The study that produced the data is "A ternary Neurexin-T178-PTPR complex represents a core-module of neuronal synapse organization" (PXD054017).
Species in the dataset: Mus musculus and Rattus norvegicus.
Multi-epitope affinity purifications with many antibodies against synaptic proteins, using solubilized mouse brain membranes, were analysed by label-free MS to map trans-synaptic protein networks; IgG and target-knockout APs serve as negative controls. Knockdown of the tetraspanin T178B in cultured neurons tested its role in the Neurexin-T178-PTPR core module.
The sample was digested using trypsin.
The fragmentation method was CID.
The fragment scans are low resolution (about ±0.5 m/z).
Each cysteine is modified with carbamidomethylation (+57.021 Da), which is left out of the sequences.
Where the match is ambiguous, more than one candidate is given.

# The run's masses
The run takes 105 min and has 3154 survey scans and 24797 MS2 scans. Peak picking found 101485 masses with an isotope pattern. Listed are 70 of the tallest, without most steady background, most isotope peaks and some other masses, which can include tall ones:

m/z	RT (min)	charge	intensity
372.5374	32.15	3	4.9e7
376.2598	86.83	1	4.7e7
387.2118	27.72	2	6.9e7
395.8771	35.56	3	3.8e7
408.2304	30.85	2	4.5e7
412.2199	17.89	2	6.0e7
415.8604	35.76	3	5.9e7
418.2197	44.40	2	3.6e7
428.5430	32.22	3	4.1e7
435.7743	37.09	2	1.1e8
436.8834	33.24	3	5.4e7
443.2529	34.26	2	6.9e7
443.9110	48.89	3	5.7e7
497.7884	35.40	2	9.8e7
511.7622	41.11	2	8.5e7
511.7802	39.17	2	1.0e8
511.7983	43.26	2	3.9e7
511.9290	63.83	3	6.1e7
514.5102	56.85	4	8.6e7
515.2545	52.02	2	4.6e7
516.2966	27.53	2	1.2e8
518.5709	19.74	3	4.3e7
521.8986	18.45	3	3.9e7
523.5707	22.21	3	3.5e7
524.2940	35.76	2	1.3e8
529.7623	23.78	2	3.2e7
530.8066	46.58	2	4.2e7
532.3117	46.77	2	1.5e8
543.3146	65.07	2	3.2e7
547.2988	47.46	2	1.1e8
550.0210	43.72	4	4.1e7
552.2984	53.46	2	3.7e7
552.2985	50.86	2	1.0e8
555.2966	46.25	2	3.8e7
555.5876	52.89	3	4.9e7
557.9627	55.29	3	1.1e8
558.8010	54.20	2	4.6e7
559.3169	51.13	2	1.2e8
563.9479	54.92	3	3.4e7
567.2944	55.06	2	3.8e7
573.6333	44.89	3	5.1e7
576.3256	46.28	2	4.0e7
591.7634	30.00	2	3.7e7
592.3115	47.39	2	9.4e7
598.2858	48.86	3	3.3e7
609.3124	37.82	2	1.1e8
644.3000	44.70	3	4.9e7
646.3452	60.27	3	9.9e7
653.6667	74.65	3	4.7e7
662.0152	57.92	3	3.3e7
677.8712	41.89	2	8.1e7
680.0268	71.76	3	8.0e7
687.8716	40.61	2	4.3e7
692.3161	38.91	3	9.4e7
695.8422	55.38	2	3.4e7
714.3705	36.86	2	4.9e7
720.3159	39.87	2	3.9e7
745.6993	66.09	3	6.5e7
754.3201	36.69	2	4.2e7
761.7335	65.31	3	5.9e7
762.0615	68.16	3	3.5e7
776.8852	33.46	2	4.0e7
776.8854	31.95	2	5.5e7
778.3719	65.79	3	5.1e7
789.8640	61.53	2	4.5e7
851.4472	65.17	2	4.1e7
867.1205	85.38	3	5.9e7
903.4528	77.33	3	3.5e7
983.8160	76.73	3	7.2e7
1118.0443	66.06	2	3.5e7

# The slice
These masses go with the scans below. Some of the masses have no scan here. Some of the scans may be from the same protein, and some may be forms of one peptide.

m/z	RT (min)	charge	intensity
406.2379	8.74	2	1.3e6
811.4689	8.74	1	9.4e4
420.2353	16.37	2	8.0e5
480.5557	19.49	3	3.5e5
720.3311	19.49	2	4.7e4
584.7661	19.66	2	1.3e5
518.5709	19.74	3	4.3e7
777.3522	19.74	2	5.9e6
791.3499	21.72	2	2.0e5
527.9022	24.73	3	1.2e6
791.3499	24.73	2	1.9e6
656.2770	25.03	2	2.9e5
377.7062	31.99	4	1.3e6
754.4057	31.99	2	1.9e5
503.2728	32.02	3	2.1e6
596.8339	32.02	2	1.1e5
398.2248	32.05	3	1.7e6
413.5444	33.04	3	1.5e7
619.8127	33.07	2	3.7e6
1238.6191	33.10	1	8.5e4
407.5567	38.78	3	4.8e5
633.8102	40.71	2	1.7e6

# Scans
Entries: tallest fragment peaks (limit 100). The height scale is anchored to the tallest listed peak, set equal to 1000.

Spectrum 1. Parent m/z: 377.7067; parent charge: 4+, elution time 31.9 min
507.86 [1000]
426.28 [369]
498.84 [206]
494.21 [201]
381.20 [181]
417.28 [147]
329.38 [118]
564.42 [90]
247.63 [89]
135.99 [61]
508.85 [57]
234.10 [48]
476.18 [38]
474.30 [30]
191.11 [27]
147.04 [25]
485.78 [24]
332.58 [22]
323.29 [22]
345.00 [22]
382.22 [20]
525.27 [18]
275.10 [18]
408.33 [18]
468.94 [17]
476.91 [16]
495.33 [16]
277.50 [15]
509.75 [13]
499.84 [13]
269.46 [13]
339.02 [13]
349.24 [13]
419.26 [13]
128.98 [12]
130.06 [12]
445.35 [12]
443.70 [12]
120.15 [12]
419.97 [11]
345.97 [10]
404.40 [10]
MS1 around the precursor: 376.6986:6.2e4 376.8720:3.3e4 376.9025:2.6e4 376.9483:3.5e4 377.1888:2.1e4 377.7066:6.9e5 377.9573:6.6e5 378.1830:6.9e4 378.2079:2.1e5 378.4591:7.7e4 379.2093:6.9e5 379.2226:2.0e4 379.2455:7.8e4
Proposed sequence: LRGGHAGTTYIFSK [high, 90%]
Source protein: Neurexin-1-beta (Nrxn1, P0DI97)
Ions assigned: Imm-Y at 135.99, y1 at 147.04, y3²⁺ at 191.11, y2 at 234.10, y4²⁺ at 247.63, y5²⁺ at 329.38, y3 at 381.20, y3 iso1 at 382.22, b9-H2O²⁺ at 417.28, b9²⁺ at 426.28, y4-H2O at 476.18, y4 at 494.21, y4 iso1 at 495.33, b10-H2O²⁺ at 498.84, b10²⁺ at 507.86, b11²⁺ at 564.42

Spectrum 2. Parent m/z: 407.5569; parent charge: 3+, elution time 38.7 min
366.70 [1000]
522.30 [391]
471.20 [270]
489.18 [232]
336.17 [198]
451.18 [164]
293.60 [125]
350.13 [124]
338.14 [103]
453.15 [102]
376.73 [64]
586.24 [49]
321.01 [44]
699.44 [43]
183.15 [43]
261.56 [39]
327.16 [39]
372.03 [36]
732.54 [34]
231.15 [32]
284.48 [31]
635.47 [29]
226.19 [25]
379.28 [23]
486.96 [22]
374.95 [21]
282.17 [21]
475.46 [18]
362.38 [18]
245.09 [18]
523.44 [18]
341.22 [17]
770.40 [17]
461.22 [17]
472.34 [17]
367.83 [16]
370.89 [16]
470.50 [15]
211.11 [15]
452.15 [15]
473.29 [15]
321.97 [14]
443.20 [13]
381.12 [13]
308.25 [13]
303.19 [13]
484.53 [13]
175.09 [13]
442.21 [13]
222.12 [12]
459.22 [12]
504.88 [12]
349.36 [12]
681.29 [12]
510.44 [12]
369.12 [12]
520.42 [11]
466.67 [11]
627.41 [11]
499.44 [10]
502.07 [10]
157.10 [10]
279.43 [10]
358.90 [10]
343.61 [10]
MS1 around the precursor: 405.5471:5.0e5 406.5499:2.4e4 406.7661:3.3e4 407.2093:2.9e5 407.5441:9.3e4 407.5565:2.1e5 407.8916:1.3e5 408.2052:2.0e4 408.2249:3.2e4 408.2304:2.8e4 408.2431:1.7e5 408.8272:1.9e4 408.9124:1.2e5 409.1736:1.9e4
Proposed sequence: [Formyl]-HHSVPIAIYR [moderate, 80%]
Source protein: Neurexin-1-beta (Nrxn1, P0DI97), if the peptide is right
Ions assigned: y3²⁺ at 226.19, y4²⁺ at 261.56, b5²⁺ at 293.60, y2 at 338.14, b6²⁺ at 350.13, y6²⁺ at 366.70, b3-H2O at 372.03, b7-H2O²⁺ at 376.73, y3 at 451.18, y3 iso1 at 452.15, b4-H2O at 471.20, b4-H2O iso1 at 472.34, b4 at 489.18, y4 at 522.30, y4 iso1 at 523.44, b5 at 586.24, y5 at 635.47, b6 at 699.44, y6 at 732.54

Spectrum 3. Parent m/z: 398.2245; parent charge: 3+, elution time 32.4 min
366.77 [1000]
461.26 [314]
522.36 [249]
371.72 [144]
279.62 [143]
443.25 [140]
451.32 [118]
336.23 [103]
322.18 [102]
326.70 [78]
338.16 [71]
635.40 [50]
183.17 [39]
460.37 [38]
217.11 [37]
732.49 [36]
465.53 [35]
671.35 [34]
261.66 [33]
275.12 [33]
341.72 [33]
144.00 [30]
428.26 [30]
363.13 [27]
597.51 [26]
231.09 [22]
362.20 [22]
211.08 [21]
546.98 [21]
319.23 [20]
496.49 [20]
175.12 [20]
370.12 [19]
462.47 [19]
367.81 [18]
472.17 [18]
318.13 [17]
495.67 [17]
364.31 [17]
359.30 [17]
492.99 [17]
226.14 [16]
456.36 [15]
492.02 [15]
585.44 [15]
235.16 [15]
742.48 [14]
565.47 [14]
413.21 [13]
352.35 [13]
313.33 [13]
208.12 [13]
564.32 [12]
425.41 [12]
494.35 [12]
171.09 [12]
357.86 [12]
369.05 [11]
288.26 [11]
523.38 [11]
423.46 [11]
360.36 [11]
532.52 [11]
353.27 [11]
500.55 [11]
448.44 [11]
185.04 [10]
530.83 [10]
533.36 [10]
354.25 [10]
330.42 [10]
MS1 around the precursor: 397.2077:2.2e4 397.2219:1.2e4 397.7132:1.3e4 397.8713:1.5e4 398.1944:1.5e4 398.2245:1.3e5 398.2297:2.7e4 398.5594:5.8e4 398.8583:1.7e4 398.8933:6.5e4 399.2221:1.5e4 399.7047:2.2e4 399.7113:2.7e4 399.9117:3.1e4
Proposed sequence: HHSVPIAIYR [very high, 99%]
Source protein: Neurexin-1-beta (Nrxn1, P0DI97)
Ions assigned: b4²⁺ at 231.09, y4²⁺ at 261.66, b2 at 275.12, b5²⁺ at 279.62, b6²⁺ at 336.23, y2 at 338.16, b3 at 362.20, y6²⁺ at 366.77, b7²⁺ at 371.72, b8²⁺ at 428.26, b4-H2O at 443.25, y3 at 451.32, b4 at 461.26, y4 at 522.36, y4 iso1 at 523.38, y5 at 635.40, b6 at 671.35, y6 at 732.49

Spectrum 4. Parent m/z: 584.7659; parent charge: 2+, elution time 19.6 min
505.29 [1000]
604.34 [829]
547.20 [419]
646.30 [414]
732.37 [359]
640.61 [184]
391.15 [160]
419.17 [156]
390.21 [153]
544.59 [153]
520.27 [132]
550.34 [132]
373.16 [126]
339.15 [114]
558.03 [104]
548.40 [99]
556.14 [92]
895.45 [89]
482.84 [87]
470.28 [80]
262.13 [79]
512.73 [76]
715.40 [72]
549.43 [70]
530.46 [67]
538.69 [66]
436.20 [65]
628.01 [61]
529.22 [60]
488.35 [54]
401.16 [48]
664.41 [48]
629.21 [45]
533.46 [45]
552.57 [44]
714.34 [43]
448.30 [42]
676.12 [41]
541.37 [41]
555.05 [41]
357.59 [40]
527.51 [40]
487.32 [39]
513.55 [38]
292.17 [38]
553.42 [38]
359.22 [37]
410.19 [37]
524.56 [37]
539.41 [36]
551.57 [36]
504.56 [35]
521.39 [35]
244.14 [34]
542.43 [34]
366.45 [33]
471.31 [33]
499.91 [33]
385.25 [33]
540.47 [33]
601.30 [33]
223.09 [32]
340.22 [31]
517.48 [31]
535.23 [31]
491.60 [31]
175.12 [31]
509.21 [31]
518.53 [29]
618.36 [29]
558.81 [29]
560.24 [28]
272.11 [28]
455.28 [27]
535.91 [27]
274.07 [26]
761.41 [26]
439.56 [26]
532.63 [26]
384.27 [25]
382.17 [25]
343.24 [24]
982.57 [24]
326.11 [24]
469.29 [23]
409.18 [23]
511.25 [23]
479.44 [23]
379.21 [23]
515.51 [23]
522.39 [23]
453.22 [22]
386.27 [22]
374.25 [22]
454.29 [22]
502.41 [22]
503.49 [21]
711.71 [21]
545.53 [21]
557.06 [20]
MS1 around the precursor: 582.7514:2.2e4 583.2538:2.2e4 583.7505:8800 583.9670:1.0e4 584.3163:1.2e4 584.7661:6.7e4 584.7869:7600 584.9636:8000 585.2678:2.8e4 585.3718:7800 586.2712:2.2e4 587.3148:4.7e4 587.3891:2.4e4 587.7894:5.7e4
Proposed sequence: EGSYQVDQSR [very high, 99%]
Source protein: Neurexin-2 (Nrxn2, E9Q7X7)
Ions assigned: y1 at 175.12, y2-H2O at 244.14, y2 at 262.13, b3 at 274.07, y3-NH3 at 373.16, y3-NH3 iso1 at 374.25, y3 at 390.21, a4 at 409.18, b4-H2O at 419.17, y8-H2O²⁺ at 482.84, y4 at 505.29, y9²⁺ at 520.27, b5-H2O at 547.20, y5 at 604.34, b6-H2O at 646.30, y6-H2O at 714.34, y6 at 732.37, b7-H2O at 761.41, y7 at 895.45, y8 at 982.57

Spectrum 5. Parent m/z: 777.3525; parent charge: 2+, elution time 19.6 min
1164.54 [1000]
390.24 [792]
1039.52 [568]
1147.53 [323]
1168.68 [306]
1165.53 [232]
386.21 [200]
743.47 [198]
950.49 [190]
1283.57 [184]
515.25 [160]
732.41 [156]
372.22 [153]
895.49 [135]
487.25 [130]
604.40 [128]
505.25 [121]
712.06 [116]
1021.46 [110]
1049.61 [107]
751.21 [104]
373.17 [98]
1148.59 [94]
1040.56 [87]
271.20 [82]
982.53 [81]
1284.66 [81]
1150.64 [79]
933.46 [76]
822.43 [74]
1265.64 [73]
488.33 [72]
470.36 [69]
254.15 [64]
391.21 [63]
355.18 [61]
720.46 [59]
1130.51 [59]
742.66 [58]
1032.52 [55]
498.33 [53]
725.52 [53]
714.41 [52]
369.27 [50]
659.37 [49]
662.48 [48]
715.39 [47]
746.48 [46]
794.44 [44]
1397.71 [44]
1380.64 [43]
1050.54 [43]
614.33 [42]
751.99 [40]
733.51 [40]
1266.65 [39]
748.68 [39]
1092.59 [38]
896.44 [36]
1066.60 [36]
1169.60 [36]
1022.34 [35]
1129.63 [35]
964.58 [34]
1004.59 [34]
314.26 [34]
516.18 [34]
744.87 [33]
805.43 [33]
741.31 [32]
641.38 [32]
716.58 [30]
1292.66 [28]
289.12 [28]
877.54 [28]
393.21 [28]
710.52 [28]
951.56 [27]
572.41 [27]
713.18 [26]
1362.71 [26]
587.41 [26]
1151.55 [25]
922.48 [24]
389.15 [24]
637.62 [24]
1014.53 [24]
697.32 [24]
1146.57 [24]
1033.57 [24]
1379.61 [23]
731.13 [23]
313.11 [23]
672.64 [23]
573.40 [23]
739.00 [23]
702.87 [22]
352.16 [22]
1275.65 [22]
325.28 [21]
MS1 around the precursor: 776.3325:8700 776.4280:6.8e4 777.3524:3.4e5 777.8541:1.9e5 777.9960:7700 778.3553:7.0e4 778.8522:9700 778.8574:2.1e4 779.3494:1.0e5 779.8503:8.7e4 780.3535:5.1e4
Relative to scan 4, this peptide measures about 385.17 Da heavier. Shared peaks include scan 4's y3, y4, y5, y6, y7 and y8. Shifted by that mass: scan 4's b3 to 659.37 (b6 here).
Proposed sequence: NRDEGSYQVDQSR [very high, 99%]
Source protein: Neurexin-2 (Nrxn2, E9Q7X7)
Ions assigned: b2-NH3 at 254.15, b2 at 271.20, b3-NH3 at 369.27, y3-H2O at 372.22, b3 at 386.21, y3 at 390.24, y3 iso1 at 391.21, a4 or y4-H2O at 487.25, b4-NH3 at 498.33, y4 at 505.25, b4 at 515.25, b4 iso1 at 516.18, b5 at 572.41, y5-NH3 at 587.41, y5 at 604.40, b6-H2O at 641.38, b6 at 659.37, y6-H2O at 714.41, y6 at 732.41, y6 iso1 at 733.51, b7-NH3 at 805.43, b7 at 822.43, y7-H2O at 877.54, y7 at 895.49, y7 iso1 at 896.44, a8 at 922.48, b8-NH3 at 933.46, b8 at 950.49, b8 iso1 at 951.56, y8-H2O at 964.58, y8 at 982.53, y9-H2O or a9 at 1021.46, b9-NH3 at 1032.52, b9-NH3 iso1 at 1033.57, y9 at 1039.52, y9 iso1 at 1040.56, b9 at 1049.61, b9 iso1 at 1050.54, b10-H2O at 1146.57, b10-NH3 at 1147.53, b10-NH3 iso1 at 1148.59, y10-H2O at 1150.64, b10 at 1164.54, b10 iso1 at 1165.53, y10 at 1168.68, y10 iso1 at 1169.60, y11-H2O at 1265.64, b11-NH3 at 1275.65, y11 at 1283.57, y11 iso1 at 1284.66, b11 at 1292.66, b12 at 1379.61

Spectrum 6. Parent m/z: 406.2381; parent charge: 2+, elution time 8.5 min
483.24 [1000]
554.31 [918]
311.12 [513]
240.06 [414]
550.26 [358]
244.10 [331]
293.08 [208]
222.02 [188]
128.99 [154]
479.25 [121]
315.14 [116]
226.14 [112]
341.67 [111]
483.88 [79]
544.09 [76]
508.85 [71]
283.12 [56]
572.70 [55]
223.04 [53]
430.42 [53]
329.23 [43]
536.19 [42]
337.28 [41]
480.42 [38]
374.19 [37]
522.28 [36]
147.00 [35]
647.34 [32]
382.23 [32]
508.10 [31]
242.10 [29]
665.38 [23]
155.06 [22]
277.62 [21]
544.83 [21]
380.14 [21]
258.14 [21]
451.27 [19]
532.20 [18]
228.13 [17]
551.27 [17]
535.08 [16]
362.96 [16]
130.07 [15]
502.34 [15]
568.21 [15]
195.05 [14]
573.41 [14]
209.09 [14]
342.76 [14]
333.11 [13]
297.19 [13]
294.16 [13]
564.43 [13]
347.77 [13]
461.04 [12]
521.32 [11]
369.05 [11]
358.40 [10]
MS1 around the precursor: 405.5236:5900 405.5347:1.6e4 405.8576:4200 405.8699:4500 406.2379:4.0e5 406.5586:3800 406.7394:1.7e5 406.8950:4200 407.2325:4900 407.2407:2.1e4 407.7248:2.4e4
Proposed sequence: EKAPAAPK [very high, 98%]
Source protein: Neurexin-2 (Nrxn2, E9Q7X7)
Ions assigned: y1-H2O at 128.99, y1 at 147.00, y2-H2O at 226.14, b2-H2O at 240.06, y5²⁺ at 242.10, y2 at 244.10, b2 at 258.14, y6²⁺ at 277.62, b3-H2O at 311.12, y3 at 315.14, b3 at 329.23, y7²⁺ at 341.67, b5-H2O at 479.25, b5-H2O iso1 at 480.42, y5 at 483.24, b6-H2O at 550.26, y6 at 554.31, b7-H2O at 647.34

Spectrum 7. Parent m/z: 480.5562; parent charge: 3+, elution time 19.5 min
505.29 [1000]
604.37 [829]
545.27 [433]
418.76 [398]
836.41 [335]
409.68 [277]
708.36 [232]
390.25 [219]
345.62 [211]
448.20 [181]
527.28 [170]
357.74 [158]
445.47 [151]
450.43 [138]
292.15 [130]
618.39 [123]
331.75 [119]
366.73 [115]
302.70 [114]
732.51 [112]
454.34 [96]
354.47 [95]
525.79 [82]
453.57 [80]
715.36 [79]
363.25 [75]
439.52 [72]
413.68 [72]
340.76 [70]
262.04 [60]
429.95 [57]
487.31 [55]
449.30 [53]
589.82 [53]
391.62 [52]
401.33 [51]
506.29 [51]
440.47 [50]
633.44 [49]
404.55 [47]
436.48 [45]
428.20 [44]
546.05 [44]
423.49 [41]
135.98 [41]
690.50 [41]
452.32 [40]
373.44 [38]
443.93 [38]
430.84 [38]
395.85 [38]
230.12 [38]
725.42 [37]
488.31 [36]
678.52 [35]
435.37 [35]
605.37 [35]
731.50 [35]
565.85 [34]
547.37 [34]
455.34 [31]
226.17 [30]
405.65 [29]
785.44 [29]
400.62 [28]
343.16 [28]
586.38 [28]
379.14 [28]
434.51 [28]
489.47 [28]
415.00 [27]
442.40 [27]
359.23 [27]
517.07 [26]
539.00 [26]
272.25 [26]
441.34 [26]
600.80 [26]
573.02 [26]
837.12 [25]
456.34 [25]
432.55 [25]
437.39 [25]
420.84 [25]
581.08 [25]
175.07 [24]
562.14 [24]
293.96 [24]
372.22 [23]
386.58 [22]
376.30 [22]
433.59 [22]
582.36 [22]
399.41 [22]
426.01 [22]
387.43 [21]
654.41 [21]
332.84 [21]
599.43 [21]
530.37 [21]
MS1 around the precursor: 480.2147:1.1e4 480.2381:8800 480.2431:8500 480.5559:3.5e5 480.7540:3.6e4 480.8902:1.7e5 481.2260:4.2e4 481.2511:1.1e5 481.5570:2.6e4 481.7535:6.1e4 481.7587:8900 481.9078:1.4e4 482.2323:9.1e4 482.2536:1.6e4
Relative to scan 5, this peptide measures about 114.04 Da lighter. The peaks in common include that scan's y3, y4, y5 and y6. Moved by the same mass: scan 5's b3 to 272.25 (b2 here), b6 to 545.27 (b5 here), b7 to 708.36 (b6 here), b8 to 836.41 (b7 here).
Proposed sequence: RDEGSYQVDQSR [very high, 99%]
Source protein: Neurexin-2 (Nrxn2, E9Q7X7)
Ions assigned: b2 at 272.25, y5²⁺ at 302.70, b6-H2O²⁺ at 345.62, y6-H2O²⁺ at 357.74, y6²⁺ at 366.73, y3 at 390.25, b7-H2O²⁺ at 409.68, b7²⁺ at 418.76, y7²⁺ at 448.20, y4-H2O at 487.31, y4 at 505.29, y4 iso1 at 506.29, b9²⁺ at 525.79, b5-H2O at 527.28, b5 at 545.27, y5-H2O at 586.38, y5 at 604.37, y5 iso1 at 605.37, b6 at 708.36, y6 at 732.51, b7 at 836.41

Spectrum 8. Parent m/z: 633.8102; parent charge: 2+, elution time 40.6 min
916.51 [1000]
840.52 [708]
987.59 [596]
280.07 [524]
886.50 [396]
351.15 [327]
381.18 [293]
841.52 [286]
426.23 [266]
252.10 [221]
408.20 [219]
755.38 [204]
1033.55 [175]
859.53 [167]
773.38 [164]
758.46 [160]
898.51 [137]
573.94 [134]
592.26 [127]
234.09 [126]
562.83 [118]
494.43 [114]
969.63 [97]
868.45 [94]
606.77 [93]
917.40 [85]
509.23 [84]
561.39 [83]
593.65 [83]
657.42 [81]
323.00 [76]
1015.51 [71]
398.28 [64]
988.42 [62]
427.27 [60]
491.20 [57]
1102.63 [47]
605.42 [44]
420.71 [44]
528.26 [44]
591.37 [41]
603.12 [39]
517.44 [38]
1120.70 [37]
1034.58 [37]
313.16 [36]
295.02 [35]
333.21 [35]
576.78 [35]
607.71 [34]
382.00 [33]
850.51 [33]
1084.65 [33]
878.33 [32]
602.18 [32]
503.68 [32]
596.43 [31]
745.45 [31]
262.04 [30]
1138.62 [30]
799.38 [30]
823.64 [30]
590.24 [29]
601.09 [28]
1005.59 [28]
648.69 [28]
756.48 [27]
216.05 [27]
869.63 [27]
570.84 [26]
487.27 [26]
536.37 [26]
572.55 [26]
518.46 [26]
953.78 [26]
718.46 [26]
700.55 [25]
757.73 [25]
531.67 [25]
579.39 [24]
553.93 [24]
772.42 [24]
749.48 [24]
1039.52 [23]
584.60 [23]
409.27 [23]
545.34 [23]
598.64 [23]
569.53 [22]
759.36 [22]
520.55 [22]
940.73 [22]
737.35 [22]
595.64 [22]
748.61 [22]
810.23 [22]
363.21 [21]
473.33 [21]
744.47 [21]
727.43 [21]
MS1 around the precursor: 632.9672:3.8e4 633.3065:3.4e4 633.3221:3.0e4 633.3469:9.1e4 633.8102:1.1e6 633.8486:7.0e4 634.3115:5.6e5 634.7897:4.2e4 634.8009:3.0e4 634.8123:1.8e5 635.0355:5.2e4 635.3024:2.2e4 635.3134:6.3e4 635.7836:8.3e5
Proposed sequence: [Formyl]-GGHAGTTYIFSK [high, 90%]
Source protein: Neurexin-1-beta (Nrxn1, P0DI97)
Ions assigned: y2 at 234.09, a3 at 252.10, b3 at 280.07, b4-H2O at 333.21, b4 at 351.15, y3-H2O at 363.21, y3 at 381.18, y3 iso1 at 382.00, b5 at 408.20, b5 iso1 at 409.27, b6-H2O at 491.20, y4 or y9²⁺ at 494.43, b6 at 509.23, y10²⁺ at 562.83, b7-H2O at 592.26, y5 at 657.42, b8-H2O at 755.38, b8-H2O iso1 at 756.48, y6 at 758.46, y6 iso1 at 759.36, b8 at 773.38, y7 at 859.53, b9-H2O at 868.45, b9-H2O iso1 at 869.63, b9 at 886.50, y8-H2O at 898.51, y8 at 916.51, y8 iso1 at 917.40, y9-H2O at 969.63, y9 at 987.59, y9 iso1 at 988.42, b10-H2O at 1015.51, b10 at 1033.55, b10 iso1 at 1034.58, b11-H2O at 1102.63, b11 at 1120.70

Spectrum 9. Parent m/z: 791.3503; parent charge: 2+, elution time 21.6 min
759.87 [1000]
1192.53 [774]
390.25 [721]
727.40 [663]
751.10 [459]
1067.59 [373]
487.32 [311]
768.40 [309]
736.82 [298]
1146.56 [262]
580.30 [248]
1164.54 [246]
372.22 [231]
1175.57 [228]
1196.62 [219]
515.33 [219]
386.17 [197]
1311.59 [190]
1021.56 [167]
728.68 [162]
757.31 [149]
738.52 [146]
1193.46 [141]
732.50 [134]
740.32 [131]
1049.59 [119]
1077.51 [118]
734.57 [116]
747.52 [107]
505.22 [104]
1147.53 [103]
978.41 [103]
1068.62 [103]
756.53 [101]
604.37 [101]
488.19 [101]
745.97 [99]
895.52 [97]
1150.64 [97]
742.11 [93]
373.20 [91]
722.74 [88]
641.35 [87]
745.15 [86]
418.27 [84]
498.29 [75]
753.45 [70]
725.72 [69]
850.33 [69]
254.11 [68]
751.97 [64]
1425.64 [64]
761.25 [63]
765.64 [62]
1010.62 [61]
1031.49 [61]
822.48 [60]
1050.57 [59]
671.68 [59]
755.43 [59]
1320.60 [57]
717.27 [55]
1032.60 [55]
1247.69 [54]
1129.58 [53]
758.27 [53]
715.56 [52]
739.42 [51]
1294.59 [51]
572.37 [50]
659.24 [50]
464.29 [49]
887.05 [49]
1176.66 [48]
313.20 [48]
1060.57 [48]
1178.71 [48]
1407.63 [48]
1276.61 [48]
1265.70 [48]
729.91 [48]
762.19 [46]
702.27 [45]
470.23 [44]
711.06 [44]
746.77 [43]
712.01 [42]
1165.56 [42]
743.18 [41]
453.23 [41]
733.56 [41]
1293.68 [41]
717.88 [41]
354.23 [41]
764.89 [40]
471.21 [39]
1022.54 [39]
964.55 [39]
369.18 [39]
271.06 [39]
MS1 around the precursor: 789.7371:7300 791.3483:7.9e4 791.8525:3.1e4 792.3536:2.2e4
Compared with scan 5, this peptide measures about 28.00 Da heavier. Recurring here: that scan's b3, b4, b5, y3, y4, y5, y6 and y7. Moved by the same mass: scan 5's b7 to 850.33, b8 to 978.41, b9 to 1077.51, b10 to 1192.53, b11 to 1320.60.
Proposed sequence: NRDEGS[Formyl]YQVDQSR [moderate, 75%]
Source protein: Neurexin-2 (Nrxn2, E9Q7X7), if the peptide is right
Ions assigned: b2-NH3 at 254.11, b3-NH3 at 369.18, y3-H2O at 372.22, b3 at 386.17, y3 at 390.25, a4 or y4-H2O at 487.32, b4-NH3 at 498.29, y4 at 505.22, b4 at 515.33, b5 at 572.37, y5 at 604.37, y6 at 732.50, y6 iso1 at 733.56, y12²⁺ at 734.57, b7 at 850.33, y7 at 895.52, b8 at 978.41, y8 at 1010.62, y9-H2O or a9 at 1049.59, b9-NH3 at 1060.57, y9 at 1067.59, y9 iso1 at 1068.62, b9 at 1077.51, a10 at 1164.54, b10-NH3 at 1175.57, b10-NH3 iso1 at 1176.66, b10 at 1192.53, b10 iso1 at 1193.46, y10 at 1196.62, y11-H2O at 1293.68, y11-NH3 at 1294.59, y11 at 1311.59, b11 at 1320.60, b12 at 1407.63

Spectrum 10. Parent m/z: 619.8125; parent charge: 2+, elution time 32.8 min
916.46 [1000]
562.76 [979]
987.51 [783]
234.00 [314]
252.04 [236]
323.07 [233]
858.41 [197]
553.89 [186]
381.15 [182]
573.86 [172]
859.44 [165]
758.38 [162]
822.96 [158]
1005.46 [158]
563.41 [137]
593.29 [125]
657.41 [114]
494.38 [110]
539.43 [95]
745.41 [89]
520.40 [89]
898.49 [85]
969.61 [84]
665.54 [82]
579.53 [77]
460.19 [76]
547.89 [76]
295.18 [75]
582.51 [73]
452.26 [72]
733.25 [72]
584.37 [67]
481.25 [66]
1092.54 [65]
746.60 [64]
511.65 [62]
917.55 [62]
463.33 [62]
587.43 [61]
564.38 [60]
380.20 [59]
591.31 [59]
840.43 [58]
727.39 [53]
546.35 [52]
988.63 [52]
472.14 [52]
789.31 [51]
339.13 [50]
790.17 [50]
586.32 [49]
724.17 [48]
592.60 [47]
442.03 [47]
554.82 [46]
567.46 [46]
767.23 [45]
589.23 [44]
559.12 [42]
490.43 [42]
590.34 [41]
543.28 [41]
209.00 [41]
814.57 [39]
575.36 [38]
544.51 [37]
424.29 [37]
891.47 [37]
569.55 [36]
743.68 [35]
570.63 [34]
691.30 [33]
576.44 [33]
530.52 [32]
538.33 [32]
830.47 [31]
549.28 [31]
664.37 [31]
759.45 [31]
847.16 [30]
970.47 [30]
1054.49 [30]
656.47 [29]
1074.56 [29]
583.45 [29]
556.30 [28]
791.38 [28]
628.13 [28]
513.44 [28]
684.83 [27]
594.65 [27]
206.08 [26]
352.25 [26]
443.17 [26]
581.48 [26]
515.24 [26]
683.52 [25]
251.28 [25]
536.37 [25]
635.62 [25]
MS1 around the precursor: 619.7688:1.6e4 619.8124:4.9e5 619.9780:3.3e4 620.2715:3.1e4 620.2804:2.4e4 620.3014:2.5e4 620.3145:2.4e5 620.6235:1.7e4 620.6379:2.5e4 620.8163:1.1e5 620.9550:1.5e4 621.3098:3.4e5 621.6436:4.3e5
Against scan 8, this peptide measures about 28.00 Da lighter. Recurring here: scan 8's y3, y5, y6, y7, y8, y9 and y10²⁺. Moved by the same mass: scan 8's b3 to 252.04, b4 to 323.07, b5 to 380.20, b6 to 481.25, b8 to 745.41.
Proposed sequence: GGHAGTTYIFSK [very high, 99%]
Source protein: Neurexin-1-beta (Nrxn1, P0DI97)
Ions assigned: y2 or b3-H2O at 234.00, b3 at 252.04, a4 at 295.18, b4 at 323.07, a5 at 352.25, b5 at 380.20, y3 at 381.15, b6 at 481.25, y4 or y9²⁺ at 494.38, y10-H2O²⁺ at 553.89, y10²⁺ at 562.76, y5 at 657.41, b8-H2O at 727.39, b8 at 745.41, y6 at 758.38, y6 iso1 at 759.45, b9-H2O at 840.43, b9 at 858.41, y7 at 859.44, y8-H2O at 898.49, y8 at 916.46, y8 iso1 at 917.55, y9 at 987.51, y9 iso1 at 988.63, b10 at 1005.46, b11-H2O at 1074.56, b11 at 1092.54

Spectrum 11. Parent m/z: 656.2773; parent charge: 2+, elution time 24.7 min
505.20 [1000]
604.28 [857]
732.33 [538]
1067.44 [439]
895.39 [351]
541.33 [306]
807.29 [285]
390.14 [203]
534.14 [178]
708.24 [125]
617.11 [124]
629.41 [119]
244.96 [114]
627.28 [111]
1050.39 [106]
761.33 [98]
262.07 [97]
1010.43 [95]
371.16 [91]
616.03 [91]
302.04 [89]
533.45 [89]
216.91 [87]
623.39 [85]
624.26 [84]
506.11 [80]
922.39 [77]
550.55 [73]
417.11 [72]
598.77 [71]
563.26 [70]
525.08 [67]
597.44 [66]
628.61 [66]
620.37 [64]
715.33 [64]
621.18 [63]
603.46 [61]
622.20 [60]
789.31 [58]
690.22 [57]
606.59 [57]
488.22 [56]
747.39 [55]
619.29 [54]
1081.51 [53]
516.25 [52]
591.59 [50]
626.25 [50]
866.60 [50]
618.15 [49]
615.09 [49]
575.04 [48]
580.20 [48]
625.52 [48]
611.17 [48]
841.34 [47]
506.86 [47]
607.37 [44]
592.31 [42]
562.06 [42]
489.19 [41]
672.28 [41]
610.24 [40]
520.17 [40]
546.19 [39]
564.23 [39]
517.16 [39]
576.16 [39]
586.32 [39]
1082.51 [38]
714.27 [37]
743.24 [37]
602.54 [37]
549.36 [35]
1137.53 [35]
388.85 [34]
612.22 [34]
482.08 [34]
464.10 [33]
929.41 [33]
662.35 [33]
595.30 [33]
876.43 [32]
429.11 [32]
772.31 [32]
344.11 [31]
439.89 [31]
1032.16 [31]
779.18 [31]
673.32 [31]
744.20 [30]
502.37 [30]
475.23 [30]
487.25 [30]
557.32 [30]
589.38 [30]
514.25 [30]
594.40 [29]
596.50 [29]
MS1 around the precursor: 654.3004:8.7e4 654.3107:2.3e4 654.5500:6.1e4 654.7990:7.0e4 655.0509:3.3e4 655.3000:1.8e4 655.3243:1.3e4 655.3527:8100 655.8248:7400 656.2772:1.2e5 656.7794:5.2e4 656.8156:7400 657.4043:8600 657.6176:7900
Relative to scan 7, this peptide measures about 128.11 Da lighter. Shared peaks include scan 7's y3, y4, y5 and y6. Moved by the same mass: scan 7's b5 to 417.11 (b4 here), b6 to 580.20 (b5 here), b7 to 708.24 (b6 here).
Proposed sequence: DEGS[Formyl]YQVDQSR [high, 90%]
Source protein: Neurexin-2 (Nrxn2, E9Q7X7)
Ions assigned: a2 at 216.91, b2 at 244.96, y2 at 262.07, b3 at 302.04, y3 at 390.14, b4 at 417.11, y4-NH3 at 488.22, y4 at 505.20, y4 iso1 at 506.11, y9²⁺ at 534.14, b5-H2O at 562.06, b5 at 580.20, y5-H2O at 586.32, y5 at 604.28, b6-H2O at 690.22, b6 at 708.24, y6-H2O at 714.27, y6-NH3 at 715.33, y6 at 732.33, b7-H2O at 789.31, b7 at 807.29, y7 at 895.39, b8 at 922.39, y8 at 1010.43, b9 at 1050.39, y9 at 1067.44, b10 at 1137.53

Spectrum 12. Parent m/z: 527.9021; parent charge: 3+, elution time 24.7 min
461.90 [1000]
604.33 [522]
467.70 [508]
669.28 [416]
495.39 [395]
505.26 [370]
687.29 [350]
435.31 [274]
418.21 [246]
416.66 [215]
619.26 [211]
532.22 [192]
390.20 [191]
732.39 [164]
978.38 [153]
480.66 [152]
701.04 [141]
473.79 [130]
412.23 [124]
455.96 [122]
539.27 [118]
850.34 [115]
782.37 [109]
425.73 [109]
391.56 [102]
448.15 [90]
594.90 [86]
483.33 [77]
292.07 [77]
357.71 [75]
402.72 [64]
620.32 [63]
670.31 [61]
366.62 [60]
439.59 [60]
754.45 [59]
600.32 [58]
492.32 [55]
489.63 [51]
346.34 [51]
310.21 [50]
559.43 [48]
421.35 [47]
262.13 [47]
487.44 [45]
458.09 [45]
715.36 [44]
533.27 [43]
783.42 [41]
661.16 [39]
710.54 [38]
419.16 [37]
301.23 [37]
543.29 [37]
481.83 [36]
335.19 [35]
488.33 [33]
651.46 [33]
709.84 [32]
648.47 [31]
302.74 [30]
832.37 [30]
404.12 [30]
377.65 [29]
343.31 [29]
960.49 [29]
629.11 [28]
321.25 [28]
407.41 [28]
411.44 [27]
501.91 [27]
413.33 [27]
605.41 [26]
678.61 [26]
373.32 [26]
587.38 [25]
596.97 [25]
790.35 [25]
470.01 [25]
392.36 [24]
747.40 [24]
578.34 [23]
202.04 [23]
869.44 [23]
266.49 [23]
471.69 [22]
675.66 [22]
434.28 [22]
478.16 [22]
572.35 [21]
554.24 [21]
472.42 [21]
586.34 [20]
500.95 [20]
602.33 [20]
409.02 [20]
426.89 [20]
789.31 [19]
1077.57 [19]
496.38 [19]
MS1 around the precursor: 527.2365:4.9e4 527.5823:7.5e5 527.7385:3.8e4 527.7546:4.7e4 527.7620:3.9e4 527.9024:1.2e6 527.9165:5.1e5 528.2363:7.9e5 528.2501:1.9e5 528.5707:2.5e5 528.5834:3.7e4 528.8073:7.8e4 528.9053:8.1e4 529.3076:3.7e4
Against scan 5, the neutral mass is about 27.99 Da heavier. Recurring here: scan 5's y3, y4, y5 and y6. Shifted by that mass: scan 5's b4 to 543.29, b5 to 600.32, b6 to 687.29, b7 to 850.34, b8 to 978.38.
Proposed sequence: [Formyl]-NRDEGSYQVDQSR [low, 60%]; alternatively NRDEGS[Formyl]YQVDQSR [very low, 15%]
The doubt is over which residue is modified.
Source protein: Neurexin-2 (Nrxn2, E9Q7X7), if the peptide is right
Ions assigned, assuming the first: y2 at 262.13, y3 at 390.20, b7-H2O²⁺ at 416.66, b7²⁺ at 425.73, y7²⁺ at 448.15, b8-H2O²⁺ or y12³⁺ at 480.66, y4 at 505.26, b9²⁺ at 539.27, b4 at 543.29, y5-H2O at 586.34, b5 at 600.32, y5 at 604.33, y5 iso1 at 605.41, b6-H2O at 669.28, b6-H2O iso1 at 670.31, b6 at 687.29, y6 at 732.39, b7-H2O at 832.37, b7 at 850.34, b8 at 978.38, b9 at 1077.57

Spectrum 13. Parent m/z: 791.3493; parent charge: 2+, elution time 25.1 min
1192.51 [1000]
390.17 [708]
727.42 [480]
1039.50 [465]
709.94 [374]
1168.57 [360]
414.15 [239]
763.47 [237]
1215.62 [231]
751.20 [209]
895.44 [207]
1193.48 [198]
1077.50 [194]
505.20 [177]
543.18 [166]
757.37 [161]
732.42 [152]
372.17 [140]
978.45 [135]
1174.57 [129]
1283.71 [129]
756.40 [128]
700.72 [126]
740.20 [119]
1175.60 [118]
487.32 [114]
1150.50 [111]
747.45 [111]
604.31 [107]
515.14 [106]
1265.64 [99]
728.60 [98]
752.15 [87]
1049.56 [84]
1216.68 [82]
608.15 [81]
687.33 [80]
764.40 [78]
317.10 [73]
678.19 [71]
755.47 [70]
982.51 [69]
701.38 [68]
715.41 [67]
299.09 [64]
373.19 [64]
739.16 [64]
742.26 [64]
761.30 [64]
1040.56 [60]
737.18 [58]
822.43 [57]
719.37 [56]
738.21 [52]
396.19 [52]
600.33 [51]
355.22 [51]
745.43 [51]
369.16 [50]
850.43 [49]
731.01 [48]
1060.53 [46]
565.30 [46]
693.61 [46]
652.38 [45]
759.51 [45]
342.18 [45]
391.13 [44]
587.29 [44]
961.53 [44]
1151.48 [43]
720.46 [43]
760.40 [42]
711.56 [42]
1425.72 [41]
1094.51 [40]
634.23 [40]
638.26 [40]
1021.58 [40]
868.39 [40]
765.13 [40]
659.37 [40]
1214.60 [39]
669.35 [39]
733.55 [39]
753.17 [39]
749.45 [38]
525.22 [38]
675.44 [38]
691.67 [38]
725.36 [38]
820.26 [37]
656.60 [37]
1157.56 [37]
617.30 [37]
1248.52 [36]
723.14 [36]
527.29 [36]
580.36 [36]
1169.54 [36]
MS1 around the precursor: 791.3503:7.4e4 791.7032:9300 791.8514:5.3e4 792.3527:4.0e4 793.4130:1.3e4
Relative to scan 5, this peptide measures about 27.99 Da heavier. The peaks in common include scan 5's y4, y5, y6, y7, y8, y9, y10 and y11. Moved by the same mass: scan 5's b2 to 299.09, b3 to 414.15, b4 to 543.18, b5 to 600.33, b6 to 687.33.
Proposed sequence: [Formyl]-NRDEGSYQVDQSR [high, 90%]
Source protein: Neurexin-2 (Nrxn2, E9Q7X7)
Ions assigned: b2 at 299.09, y3-H2O at 372.17, y3 at 390.17, y3 iso1 at 391.13, b3-H2O at 396.19, b3 at 414.15, y4-H2O at 487.32, y4 at 505.20, b4-H2O at 525.22, b4 at 543.18, y5-NH3 at 587.29, b5 at 600.33, y5 at 604.31, b6-H2O at 669.35, b6 at 687.33, y6-NH3 at 715.41, y6 at 732.42, y6 iso1 at 733.55, b7 at 850.43, y7 at 895.44, b8 at 978.45, y8 at 982.51, y9-H2O at 1021.58, y9 at 1039.50, y9 iso1 at 1040.56, b9-NH3 at 1060.53, b9 at 1077.50, y10-H2O at 1150.50, y10 at 1168.57, y10 iso1 at 1169.54, b10-H2O at 1174.57, b10-H2O iso1 at 1175.60, b10 at 1192.51, b10 iso1 at 1193.48, y11-H2O at 1265.64, y11 at 1283.71

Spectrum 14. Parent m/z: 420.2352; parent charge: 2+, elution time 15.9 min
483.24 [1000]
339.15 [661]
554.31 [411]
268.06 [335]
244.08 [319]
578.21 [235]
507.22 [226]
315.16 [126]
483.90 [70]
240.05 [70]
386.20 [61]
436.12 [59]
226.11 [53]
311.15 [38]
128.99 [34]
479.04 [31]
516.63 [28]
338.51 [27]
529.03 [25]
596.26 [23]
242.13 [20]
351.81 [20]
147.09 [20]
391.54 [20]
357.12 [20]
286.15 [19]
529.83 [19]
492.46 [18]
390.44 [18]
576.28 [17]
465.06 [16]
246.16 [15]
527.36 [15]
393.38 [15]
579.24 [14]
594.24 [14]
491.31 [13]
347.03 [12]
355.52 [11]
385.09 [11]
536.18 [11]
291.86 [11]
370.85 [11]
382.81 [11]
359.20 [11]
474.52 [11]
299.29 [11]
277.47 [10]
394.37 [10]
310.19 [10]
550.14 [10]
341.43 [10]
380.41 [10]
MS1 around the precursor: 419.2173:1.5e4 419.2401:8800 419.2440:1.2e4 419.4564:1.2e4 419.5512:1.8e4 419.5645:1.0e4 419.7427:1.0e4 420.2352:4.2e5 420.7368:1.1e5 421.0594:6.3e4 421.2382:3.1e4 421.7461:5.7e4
Relative to scan 6, the neutral mass is about 27.99 Da heavier. Shared peaks include that scan's y1, y2, y3, y5, y5²⁺ and y6.
Proposed sequence: EK[Formyl]APAAPK [low, 55%]; alternatively [Formyl]-EKAPAAPK [very low, 35%]
The doubt is over which residue is modified.
Source protein: Neurexin-2 (Nrxn2, E9Q7X7)
Ions assigned, assuming the first: y1-H2O at 128.99, y1 at 147.09, y2-H2O at 226.11, y5²⁺ at 242.13, y2 at 244.08, b2-H2O at 268.06, y3 at 315.16, b3-H2O at 339.15, y4 at 386.20, b4-H2O at 436.12, y5 at 483.24, b5-H2O at 507.22, y6 at 554.31, b6-H2O at 578.21, b6 at 596.26

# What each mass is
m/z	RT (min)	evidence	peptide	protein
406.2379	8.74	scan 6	EKAPAAPK	Nrxn2
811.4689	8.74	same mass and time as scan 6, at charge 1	EKAPAAPK	Nrxn2
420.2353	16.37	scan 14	EK[Formyl]APAAPK (site uncertain)	Nrxn2
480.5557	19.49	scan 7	RDEGSYQVDQSR	Nrxn2
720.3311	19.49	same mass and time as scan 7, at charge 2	RDEGSYQVDQSR	Nrxn2
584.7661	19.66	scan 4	EGSYQVDQSR	Nrxn2
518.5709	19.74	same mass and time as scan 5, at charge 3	NRDEGSYQVDQSR	Nrxn2
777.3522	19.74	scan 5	NRDEGSYQVDQSR	Nrxn2
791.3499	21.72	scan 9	NRDEGS[Formyl]YQVDQSR (uncertain)	Nrxn2, if the peptide is right
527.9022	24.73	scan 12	[Formyl]-NRDEGSYQVDQSR (uncertain)	Nrxn2, if the peptide is right
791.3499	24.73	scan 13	[Formyl]-NRDEGSYQVDQSR	Nrxn2
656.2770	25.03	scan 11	DEGS[Formyl]YQVDQSR	Nrxn2
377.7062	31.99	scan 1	LRGGHAGTTYIFSK	Nrxn1
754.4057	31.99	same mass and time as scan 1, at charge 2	LRGGHAGTTYIFSK	Nrxn1
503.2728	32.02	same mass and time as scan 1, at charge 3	LRGGHAGTTYIFSK	Nrxn1
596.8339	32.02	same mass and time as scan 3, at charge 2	HHSVPIAIYR	Nrxn1
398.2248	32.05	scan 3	HHSVPIAIYR	Nrxn1
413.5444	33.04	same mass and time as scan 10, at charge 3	GGHAGTTYIFSK	Nrxn1
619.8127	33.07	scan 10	GGHAGTTYIFSK	Nrxn1
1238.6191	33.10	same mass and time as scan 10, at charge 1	GGHAGTTYIFSK	Nrxn1
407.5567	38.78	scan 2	[Formyl]-HHSVPIAIYR (uncertain)	Nrxn1, if the peptide is right
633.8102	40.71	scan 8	[Formyl]-GGHAGTTYIFSK	Nrxn1

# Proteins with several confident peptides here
- Scans 1, 3, 8 and 10: 3 peptides of Neurexin-1-beta (Nrxn1, P0DI97). These scans cover residues 64-73 and 78-91 of its 468 residues. Scan 2 may belong here too.
- Scans 4, 5, 6, 7, 11, 13 and 14: 5 peptides of Neurexin-2 (Nrxn2, E9Q7X7). These scans cover residues 1660-1672 and 1688-1695 of its 1710 residues. Scans 9 and 12 may belong here too.